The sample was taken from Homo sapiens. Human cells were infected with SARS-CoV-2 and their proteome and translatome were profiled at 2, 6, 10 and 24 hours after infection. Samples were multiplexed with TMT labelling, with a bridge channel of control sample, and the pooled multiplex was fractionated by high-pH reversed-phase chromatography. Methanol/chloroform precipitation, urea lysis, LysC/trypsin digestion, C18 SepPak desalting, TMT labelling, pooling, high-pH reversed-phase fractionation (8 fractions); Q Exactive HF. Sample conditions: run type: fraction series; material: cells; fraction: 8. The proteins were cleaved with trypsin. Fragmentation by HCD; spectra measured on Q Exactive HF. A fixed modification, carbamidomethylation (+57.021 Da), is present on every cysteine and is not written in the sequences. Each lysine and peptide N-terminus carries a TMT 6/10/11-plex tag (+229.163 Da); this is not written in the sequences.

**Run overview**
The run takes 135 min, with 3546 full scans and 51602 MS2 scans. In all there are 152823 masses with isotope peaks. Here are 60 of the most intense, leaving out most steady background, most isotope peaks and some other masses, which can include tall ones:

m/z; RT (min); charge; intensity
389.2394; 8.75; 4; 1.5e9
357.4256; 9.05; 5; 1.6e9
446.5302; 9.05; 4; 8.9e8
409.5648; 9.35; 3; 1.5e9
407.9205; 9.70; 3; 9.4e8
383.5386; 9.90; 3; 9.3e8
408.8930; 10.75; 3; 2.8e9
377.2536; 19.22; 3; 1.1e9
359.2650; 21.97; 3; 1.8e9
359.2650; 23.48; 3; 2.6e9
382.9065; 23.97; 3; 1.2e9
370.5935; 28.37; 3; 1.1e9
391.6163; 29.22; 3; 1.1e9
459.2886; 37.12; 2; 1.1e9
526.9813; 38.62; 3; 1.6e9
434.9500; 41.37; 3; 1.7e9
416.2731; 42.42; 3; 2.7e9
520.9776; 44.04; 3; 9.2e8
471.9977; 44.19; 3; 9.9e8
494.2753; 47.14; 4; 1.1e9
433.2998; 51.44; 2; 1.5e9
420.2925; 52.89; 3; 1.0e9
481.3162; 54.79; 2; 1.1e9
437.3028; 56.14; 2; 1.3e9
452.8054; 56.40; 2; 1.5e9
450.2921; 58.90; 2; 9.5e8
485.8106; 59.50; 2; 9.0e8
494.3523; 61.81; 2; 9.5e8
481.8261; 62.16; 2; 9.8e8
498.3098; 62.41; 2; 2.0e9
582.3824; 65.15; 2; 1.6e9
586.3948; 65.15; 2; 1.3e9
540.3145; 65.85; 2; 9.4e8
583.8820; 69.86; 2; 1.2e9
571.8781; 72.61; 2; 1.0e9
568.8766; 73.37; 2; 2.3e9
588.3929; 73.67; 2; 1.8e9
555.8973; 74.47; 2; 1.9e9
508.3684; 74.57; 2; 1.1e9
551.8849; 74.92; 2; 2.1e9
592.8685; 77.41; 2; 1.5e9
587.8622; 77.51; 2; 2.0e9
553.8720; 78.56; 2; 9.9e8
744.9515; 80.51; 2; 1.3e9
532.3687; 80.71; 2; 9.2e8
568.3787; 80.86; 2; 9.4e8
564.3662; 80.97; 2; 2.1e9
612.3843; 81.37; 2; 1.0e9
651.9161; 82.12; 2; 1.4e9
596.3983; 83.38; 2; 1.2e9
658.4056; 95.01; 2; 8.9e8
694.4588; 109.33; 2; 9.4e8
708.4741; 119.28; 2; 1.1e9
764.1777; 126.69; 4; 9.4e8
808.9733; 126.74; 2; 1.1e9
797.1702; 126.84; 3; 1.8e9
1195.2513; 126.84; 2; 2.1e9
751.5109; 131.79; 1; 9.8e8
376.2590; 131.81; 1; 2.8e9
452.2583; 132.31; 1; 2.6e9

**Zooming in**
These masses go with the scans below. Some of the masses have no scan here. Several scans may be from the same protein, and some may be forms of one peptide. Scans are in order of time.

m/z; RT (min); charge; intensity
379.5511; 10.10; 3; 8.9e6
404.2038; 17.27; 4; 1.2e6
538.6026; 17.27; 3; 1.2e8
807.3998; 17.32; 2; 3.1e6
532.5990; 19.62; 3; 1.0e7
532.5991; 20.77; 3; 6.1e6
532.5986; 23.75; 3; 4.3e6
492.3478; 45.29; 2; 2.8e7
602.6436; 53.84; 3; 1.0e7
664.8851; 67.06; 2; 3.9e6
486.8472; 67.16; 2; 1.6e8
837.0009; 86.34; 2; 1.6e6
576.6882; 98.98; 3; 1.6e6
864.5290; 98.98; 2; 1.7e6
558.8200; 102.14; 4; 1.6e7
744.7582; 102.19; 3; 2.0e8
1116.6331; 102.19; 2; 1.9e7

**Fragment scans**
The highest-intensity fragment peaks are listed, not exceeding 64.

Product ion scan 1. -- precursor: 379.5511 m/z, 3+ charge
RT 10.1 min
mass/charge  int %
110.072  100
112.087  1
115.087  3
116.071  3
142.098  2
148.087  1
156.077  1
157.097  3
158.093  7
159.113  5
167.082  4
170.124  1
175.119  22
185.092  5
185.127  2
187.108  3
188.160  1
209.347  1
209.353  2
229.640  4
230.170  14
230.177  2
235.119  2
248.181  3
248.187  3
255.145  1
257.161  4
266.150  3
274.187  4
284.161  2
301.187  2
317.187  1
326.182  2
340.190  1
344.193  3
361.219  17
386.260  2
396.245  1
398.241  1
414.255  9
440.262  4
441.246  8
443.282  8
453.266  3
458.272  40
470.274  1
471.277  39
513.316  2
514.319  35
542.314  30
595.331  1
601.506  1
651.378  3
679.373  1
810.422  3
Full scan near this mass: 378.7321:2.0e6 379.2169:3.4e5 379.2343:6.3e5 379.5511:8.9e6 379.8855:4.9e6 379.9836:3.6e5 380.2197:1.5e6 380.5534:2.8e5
Peaks accounted for:
110.072,H immonium
112.087,R-NH3 immonium
157.097,PS-CO internal
158.093,y1-NH3
159.113,SV-CO internal
167.082,PS-H2O internal
175.119,y1
185.092,PS internal
187.108,SV internal
229.640,y4++
230.170,tag ion
235.119,HP internal
257.161,y2-NH3
266.150,PSV-H2O internal
274.187,y2
284.161,PSV internal
340.190,b5++
344.193,y3-NH3
361.219,y3
386.260,a2
396.245,b2-H2O
414.255,b2
440.262,y4-H2O
441.246,y4-NH3
443.282,a3
453.266,b3-H2O
458.272,y4
471.277,b3
514.319,a4
542.314,b4
595.331,y5
651.378,a5
679.373,b5
810.422,y8
Likeliest peptide: PSGAHPSVR - secure

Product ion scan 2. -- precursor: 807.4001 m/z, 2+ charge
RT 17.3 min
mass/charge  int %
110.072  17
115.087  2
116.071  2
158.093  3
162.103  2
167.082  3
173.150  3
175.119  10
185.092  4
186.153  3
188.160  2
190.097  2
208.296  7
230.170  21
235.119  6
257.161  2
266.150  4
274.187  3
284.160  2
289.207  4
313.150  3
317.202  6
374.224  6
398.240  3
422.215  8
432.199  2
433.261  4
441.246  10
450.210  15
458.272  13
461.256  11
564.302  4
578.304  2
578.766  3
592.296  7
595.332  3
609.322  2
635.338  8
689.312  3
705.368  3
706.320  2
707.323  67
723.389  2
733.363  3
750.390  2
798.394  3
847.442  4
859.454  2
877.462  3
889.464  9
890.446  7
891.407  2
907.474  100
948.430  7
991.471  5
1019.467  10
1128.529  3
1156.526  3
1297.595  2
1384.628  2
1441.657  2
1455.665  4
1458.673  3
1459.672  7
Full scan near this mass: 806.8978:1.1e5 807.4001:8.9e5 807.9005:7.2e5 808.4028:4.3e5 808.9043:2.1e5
Against scan 1, the neutral mass is about 477.15 Da heavier. Shared peaks include scan 1's y1, y2, y4 and y5. Moved by the same mass, divided by the ion's charge: scan 1's b2 to 891.407 (b7 here), b3 to 948.430 (b8 here), b4 to 1019.467 (b9 here), b5 to 1156.526 (b10 here), b5++ to 578.766 (b10++ here).
Peaks accounted for:
110.072,H immonium
158.093,y1-NH3
167.082,PS-H2O internal
175.119,y1
185.092,PS internal
230.170,tag ion
235.119,HP internal
257.161,y2-NH3
266.150,PSV-H2O internal
274.187,y2
284.160,PSV internal
289.207,a1
313.150,PSGA internal
317.202,b1
374.224,b2
433.261,a3
441.246,y4-NH3
450.210,PSGAH internal
458.272,y4
461.256,b3
564.302,a4
578.304,y5-NH3
578.766,b10++
592.296,b4
595.332,y5
689.312,b5-H2O
707.323,b5
723.389,y7
798.394,precursor-H2O++
889.464,y9-H2O
890.446,y9-NH3
891.407,b7
907.474,y9
948.430,b8
991.471,a9
1019.467,b9
1128.529,a10
1156.526,b10
1297.595,y13
Likeliest peptide: SGSMDPSGAHPSVR - secure

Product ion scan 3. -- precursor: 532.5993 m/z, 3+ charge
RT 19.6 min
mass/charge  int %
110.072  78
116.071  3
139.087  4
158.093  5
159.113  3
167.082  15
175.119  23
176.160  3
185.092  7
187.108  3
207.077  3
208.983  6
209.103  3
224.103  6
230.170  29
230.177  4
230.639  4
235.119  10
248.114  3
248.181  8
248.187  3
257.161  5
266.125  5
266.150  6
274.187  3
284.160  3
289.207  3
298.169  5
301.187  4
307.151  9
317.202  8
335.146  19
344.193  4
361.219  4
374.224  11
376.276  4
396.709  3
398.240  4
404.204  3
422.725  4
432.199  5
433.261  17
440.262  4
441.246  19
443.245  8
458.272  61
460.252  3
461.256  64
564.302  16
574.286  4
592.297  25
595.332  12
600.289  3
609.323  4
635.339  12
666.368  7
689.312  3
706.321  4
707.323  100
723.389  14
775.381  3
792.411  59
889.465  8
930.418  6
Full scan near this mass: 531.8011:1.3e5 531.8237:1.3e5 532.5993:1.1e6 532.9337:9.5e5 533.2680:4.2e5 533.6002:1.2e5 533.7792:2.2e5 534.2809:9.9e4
Compared with scan 2, this peptide measures about 18.01 Da lighter. The peaks in common include that scan's b3, b4, b5, y1, y2, y4, y5 and y7. Moved by the same mass: that scan's b8 to 930.418, y9 to 889.465.
Peaks accounted for:
110.072,H immonium
139.087,PS(-18.01)-CO internal
158.093,y1-NH3
159.113,SV-CO internal
167.082,PS(-18.01) internal
175.119,y1
185.092,PS internal
187.108,SV internal
209.103,AH internal
224.103,PS(-18.01)G internal
230.170,tag ion
235.119,HP internal
257.161,y2-NH3
266.125,GAH internal
266.150,PSV-H2O internal
274.187,y2
284.160,PSV internal
289.207,a1
298.169,y5++
317.202,b1
335.146,S(-18.01)GAH internal
344.193,y3-NH3
361.219,y3
374.224,b2
396.709,y8++
432.199,PS(-18.01)GAH internal
433.261,a3
440.262,y4-H2O
441.246,y4-NH3
443.245,b3-H2O
458.272,y4
461.256,b3
564.302,a4
574.286,b4-H2O
592.297,b4
595.332,y5
666.368,y6
689.312,b5-H2O
707.323,b5
723.389,y7
775.381,y8-NH3
792.411,y8
889.465,y9
930.418,b8
Likeliest peptide: SGSMDPS(-18.01)GAHPSVR - probable

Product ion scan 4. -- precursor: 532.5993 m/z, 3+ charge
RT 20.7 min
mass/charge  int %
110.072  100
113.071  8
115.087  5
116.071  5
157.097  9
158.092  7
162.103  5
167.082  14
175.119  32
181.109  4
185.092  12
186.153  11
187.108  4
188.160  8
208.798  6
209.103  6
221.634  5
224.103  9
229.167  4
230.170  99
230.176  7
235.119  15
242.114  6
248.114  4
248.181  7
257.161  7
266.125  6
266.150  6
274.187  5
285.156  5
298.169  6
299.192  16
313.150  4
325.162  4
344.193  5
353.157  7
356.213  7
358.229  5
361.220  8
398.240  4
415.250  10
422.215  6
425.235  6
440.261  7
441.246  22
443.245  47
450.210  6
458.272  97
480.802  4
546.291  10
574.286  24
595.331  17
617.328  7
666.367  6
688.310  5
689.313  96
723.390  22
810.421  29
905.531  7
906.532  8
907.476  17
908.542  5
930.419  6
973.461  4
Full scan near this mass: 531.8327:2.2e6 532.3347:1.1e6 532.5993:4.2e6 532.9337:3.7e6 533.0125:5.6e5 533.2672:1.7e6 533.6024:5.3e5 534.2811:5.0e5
The same precursor as scan 3. A modification may sit on another residue here, which would move the fragments between the two sites. The peaks in common include scan 3's y1, y2, y3, y4, y5, y5++, y6 and y7.
Peaks accounted for:
110.072,H immonium
157.097,PS-CO internal
158.092,y1-NH3
167.082,PS-H2O internal
175.119,y1
181.109,AH-CO internal
185.092,PS internal
187.108,SV internal
209.103,AH internal
224.103,PSG-H2O internal
230.170,tag ion
235.119,HP internal
242.114,PSG internal
257.161,y2-NH3
266.125,GAH internal
274.187,y2
298.169,y5++
299.192,b1
313.150,PSGA internal
344.193,y3-NH3
353.157,SGAH internal
356.213,b2
361.220,y3
415.250,a3
425.235,b3-H2O
440.261,y4-H2O
441.246,y4-NH3
443.245,b3
450.210,PSGAH internal
458.272,y4
546.291,a4
574.286,b4
595.331,y5
666.367,y6
689.313,b5
723.390,y7
810.421,y8
907.476,y9
930.419,b8
Likeliest peptide: S(-18.01)GSMDPSGAHPSVR - favoured; else SGS(-18.01)MDPSGAHPSVR - outside chance

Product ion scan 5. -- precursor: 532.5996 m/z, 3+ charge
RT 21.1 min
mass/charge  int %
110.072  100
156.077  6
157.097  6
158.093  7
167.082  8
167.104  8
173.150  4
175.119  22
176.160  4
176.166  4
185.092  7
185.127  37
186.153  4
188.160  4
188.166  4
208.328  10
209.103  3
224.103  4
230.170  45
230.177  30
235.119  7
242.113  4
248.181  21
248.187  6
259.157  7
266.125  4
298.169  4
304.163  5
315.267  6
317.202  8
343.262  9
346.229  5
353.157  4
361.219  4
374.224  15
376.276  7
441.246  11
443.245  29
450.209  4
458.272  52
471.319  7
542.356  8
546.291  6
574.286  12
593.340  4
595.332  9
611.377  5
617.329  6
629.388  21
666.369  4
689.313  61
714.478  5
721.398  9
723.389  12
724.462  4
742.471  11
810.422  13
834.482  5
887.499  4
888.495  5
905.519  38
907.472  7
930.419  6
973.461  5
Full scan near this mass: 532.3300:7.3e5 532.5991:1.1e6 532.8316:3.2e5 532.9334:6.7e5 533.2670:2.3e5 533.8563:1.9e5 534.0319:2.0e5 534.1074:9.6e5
Same precursor as scan 3, but 2 min later. A modification may sit on another residue here, which would move the fragments between the two sites. Shared peaks include that scan's b8, y1, y3, y4, y5, y5++, y6 and y7.
Peaks accounted for:
110.072,H immonium
157.097,PS-CO internal
158.093,y1-NH3
167.082,PS-H2O internal
175.119,y1
185.092,PS internal
209.103,AH internal
224.103,PSG-H2O internal
230.170,tag ion
235.119,HP internal
242.113,PSG internal
266.125,GAH internal
298.169,y5++
317.202,b1
346.229,a2
353.157,SGAH internal
361.219,y3
374.224,b2
441.246,y4-NH3
443.245,b3
450.209,PSGAH internal
458.272,y4
546.291,a4
574.286,b4
595.332,y5
666.369,y6
689.313,b5
723.389,y7
810.422,y8
907.472,y9
930.419,b8
Likeliest peptide: SGS(-18.01)MDPSGAHPSVR - probable

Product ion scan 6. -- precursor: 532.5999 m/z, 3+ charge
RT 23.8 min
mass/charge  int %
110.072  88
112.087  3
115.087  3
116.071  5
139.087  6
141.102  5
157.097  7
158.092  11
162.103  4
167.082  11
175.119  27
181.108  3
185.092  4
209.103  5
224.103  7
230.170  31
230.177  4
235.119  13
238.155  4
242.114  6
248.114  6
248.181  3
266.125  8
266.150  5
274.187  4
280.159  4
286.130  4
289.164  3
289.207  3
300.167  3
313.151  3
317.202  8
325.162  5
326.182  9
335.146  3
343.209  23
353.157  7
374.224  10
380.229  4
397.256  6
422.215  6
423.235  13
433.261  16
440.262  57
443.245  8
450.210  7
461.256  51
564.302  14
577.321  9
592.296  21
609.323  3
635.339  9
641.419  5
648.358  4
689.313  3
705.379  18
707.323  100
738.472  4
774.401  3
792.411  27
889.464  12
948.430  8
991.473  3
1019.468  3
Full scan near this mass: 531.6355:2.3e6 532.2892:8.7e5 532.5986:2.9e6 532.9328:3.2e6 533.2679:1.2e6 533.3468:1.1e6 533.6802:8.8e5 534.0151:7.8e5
The same precursor as scan 5, but 3 min later. A modification may sit on another residue here, which would move the fragments between the two sites. Recurring here: scan 5's b1, b2 and y1.
Peaks accounted for:
110.072,H immonium
112.087,R-NH3 immonium
139.087,PS(-18.01)-CO internal
157.097,PS-CO internal
158.092,y1-NH3
167.082,PS(-18.01) internal
175.119,y1
181.108,AH-CO internal
185.092,PS internal
209.103,AH internal
224.103,PSG-H2O internal
230.170,tag ion
235.119,HP internal
242.114,PSG internal
266.125,GAH internal
266.150,PS(-18.01)V internal
274.187,y2
280.159,y5-H2O++
289.164,y5++
289.207,a1
313.151,PSGA internal
317.202,b1
326.182,y3-NH3
343.209,y3
353.157,SGAH internal
374.224,b2
423.235,y4-NH3
433.261,a3
440.262,y4
443.245,b3-H2O
450.210,PSGAH internal
461.256,b3
564.302,a4
577.321,y5
592.296,b4
648.358,y6
689.313,b5-H2O
705.379,y7
707.323,b5
774.401,y8-H2O
792.411,y8
889.464,y9
948.430,b8
991.473,a9
1019.468,b9
Likeliest peptide: SGSMDPSGAHPS(-18.01)VR - probable

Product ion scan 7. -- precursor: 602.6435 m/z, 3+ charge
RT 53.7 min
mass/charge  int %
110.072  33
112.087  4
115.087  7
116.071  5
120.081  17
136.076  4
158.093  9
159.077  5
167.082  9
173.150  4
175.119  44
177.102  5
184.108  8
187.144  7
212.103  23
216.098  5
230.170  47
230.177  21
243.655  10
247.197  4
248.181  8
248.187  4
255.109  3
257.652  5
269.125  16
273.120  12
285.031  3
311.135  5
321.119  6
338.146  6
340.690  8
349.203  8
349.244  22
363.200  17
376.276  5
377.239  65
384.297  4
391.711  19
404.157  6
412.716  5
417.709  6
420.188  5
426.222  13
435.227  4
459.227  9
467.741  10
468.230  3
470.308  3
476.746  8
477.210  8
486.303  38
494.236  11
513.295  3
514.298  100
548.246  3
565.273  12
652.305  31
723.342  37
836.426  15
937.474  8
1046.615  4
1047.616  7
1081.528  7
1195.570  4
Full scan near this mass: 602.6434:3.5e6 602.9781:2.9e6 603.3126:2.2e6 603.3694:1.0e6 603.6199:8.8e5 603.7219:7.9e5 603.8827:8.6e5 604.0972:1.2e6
Peaks accounted for:
110.072,H immonium
112.087,R-NH3 immonium
120.081,F immonium
158.093,y1-NH3
159.077,AS internal
175.119,y1
184.108,PN-CO internal
212.103,PN internal
216.098,SAG internal
230.170,tag ion
257.652,b2++
269.125,PNG internal
273.120,y2-NH3
349.244,a1
363.200,b4++
377.239,b1
391.711,b5++
420.188,y3-NH3
426.222,b6-H2O++
435.227,b6++
476.746,b7-H2O++
477.210,y4-NH3
486.303,a2
494.236,y4
514.298,b2
548.246,y5-NH3
565.273,y5
652.305,y6
723.342,y7
836.426,y8
937.474,y9
1081.528,y11
1195.570,y12
Likeliest peptide: FHPNGSTLASAGFDR - secure

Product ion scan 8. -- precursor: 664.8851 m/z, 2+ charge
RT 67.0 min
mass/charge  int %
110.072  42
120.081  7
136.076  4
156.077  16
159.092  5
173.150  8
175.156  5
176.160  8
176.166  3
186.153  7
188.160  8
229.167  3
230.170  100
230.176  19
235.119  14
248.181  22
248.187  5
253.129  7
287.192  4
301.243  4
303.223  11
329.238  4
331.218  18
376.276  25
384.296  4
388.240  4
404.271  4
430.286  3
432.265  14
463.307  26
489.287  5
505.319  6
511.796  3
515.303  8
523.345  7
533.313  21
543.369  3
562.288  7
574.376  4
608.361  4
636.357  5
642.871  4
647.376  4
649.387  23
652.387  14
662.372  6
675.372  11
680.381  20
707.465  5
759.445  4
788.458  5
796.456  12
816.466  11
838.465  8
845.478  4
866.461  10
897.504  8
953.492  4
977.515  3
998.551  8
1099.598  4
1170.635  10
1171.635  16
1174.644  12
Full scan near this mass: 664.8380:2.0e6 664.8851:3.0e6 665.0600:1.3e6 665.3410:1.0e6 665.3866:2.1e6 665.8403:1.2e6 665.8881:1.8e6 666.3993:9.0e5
Peaks accounted for:
120.081,F immonium
159.092,W immonium
230.170,tag ion
303.223,a1
331.218,b1
376.276,y1
404.271,a2
432.265,b2
463.307,y2
505.319,a3
515.303,b3-H2O
533.313,b3
649.387,y3
652.387,a4
662.372,b4-H2O
680.381,b4
796.456,y4
838.465,a5
866.461,b5
897.504,y5
953.492,b6
998.551,y6
Likeliest peptide: TTTFWSK - secure

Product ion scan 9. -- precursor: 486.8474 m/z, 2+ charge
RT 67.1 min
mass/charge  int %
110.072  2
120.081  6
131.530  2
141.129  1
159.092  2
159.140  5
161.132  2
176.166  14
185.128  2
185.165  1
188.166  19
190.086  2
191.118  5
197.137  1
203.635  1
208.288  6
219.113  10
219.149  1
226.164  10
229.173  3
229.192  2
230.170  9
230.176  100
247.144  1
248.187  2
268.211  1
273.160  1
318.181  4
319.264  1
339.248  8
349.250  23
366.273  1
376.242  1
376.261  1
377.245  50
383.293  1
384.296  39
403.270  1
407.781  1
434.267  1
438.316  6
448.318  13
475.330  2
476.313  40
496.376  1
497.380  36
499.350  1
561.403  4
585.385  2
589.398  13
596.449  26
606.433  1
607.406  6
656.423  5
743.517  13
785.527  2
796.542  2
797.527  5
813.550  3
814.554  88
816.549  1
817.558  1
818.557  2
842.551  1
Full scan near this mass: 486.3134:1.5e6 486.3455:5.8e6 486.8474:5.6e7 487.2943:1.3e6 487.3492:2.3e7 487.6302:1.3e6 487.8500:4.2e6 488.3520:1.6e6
Peaks accounted for: no assignments
Likeliest peptide: unassigned

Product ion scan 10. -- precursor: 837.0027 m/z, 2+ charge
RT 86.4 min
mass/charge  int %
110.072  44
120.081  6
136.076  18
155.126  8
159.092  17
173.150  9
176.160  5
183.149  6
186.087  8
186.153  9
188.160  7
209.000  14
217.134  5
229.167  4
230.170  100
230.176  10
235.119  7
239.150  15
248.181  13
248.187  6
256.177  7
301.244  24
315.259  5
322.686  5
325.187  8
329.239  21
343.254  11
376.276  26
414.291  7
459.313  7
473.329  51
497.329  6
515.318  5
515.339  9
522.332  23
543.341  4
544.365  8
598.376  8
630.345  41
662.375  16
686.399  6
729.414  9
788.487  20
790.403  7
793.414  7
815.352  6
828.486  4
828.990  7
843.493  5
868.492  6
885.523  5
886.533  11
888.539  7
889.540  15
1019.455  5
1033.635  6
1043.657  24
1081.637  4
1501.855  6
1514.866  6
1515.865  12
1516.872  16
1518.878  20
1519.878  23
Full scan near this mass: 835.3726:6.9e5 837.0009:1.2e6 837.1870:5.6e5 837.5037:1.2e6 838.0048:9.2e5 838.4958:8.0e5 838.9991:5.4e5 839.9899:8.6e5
Peaks accounted for:
120.081,F immonium
159.092,W immonium
230.170,tag ion
301.244,a1
329.239,b1
376.276,y1
473.329,y2
515.318,b2
522.332,y7++
544.365,y3
630.345,b3
729.414,b4
788.487,y5
828.486,precursor-NH3++
828.990,precursor-NH3++ iso1
868.492,b5-NH3
1043.657,y7
Likeliest peptide: VWDVRPFAPK - secure

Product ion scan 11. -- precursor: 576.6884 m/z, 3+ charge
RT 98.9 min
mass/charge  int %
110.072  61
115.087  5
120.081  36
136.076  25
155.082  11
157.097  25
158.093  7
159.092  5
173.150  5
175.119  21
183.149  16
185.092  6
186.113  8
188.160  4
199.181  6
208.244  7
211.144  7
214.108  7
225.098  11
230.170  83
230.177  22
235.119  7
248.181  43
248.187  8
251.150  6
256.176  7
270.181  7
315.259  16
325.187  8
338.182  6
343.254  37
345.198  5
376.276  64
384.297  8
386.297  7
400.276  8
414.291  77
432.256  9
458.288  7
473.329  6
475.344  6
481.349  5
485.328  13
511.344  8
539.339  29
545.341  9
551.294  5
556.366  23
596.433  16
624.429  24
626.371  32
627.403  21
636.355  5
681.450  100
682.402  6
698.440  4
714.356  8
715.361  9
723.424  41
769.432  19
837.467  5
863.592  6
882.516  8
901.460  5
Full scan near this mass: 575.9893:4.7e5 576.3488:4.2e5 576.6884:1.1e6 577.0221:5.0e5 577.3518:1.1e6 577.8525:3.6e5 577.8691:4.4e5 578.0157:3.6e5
Peaks accounted for:
136.076,Y immonium
155.082,GP internal
157.097,PS-CO internal
183.149,PL-CO internal
185.092,PS internal
211.144,PL internal
230.170,tag ion
315.259,a1
325.187,PLN internal
343.254,b1
376.276,y1
386.297,a2
414.291,b2
511.344,b3
539.339,y2
596.433,a4
624.429,b4
626.371,y3
681.450,b5
723.424,y4
837.467,y5
Likeliest peptide: LAPLGPLNPSYK - secure

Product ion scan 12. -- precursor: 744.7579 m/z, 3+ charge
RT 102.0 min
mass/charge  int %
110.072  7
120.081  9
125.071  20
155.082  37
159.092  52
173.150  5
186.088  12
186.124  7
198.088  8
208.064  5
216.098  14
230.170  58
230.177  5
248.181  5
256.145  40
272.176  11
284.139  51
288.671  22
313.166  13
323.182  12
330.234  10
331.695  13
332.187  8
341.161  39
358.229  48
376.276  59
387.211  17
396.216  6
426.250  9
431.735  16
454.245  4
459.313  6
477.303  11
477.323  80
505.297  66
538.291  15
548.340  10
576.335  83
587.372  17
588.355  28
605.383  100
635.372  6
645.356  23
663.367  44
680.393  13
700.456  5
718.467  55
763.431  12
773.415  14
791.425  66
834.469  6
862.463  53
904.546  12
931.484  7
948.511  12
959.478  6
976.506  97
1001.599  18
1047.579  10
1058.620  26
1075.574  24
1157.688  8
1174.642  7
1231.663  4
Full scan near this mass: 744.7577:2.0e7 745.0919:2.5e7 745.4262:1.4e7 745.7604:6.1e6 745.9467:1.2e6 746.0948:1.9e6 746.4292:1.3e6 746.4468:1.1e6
Peaks accounted for:
120.081,F immonium
155.082,GP internal
159.092,W immonium
186.088,AN internal
198.088,SQ-H2O internal
216.098,SQ internal
230.170,tag ion
256.145,PW-CO internal
284.139,PW internal
330.234,a1
341.161,GPW internal
358.229,b1
376.276,y1
454.245,GPWI internal
459.313,y2-H2O
477.303,a2
477.323,y2
505.297,b2
548.340,a3
576.335,b3
587.372,y3-H2O
588.355,y3-NH3
605.383,y3
635.372,a4
645.356,b4-H2O
663.367,b4
700.456,y4-H2O
718.467,y4
763.431,a5
773.415,b5-H2O
791.425,b5
834.469,a6
862.463,b6
904.546,y5
948.511,a7
959.478,b7-NH3
976.506,b7
1001.599,y6
1047.579,a8
1058.620,y7
1075.574,b8
1157.688,y8
1174.642,b9
1231.663,b10
Likeliest peptide: QFASQANVVGPWIQTK - secure

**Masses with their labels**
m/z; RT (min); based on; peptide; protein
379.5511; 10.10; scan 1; PSGAHPSVR; KHDRBS1
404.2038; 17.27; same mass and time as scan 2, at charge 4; SGSMDPSGAHPSVR; KHDRBS1
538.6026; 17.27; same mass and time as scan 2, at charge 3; SGSMDPSGAHPSVR; KHDRBS1
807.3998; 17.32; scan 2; SGSMDPSGAHPSVR; KHDRBS1
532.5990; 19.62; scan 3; SGSMDPS(-18.01)GAHPSVR; KHDRBS1
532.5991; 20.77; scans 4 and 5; SGS(-18.01)MDPSGAHPSVR; KHDRBS1
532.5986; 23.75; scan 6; SGSMDPSGAHPS(-18.01)VR; KHDRBS1
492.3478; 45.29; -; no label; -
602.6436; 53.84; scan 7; FHPNGSTLASAGFDR; SNRNP40
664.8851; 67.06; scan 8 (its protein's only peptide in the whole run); TTTFWSK; SLC5A3 (rests on one peptide)
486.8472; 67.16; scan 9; no label; -
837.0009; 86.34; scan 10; VWDVRPFAPK; SNRNP40
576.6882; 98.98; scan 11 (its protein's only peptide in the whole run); LAPLGPLNPSYK; MAP7D2 (or a close relative) (rests on one peptide)
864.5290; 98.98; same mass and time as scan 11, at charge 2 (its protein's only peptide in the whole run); LAPLGPLNPSYK; MAP7D2 (or a close relative) (rests on one peptide)
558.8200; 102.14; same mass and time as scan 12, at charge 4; QFASQANVVGPWIQTK; ACTN4
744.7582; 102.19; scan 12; QFASQANVVGPWIQTK; ACTN4
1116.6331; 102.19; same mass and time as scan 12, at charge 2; QFASQANVVGPWIQTK; ACTN4

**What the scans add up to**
- Scans 1, 2, 3, 4, 5 and 6: 2 peptides of KH domain-containing, RNA-binding, signal transduction-associated protein 1 (KHDRBS1, Q07666). These scans cover residues 18-31 of its 443 residues.
- Scans 7 and 10: 2 peptides of U5 small nuclear ribonucleoprotein 40 kDa protein (SNRNP40, Q96DI7). These scans cover residues 74-88 and 261-270 of its 357 residues.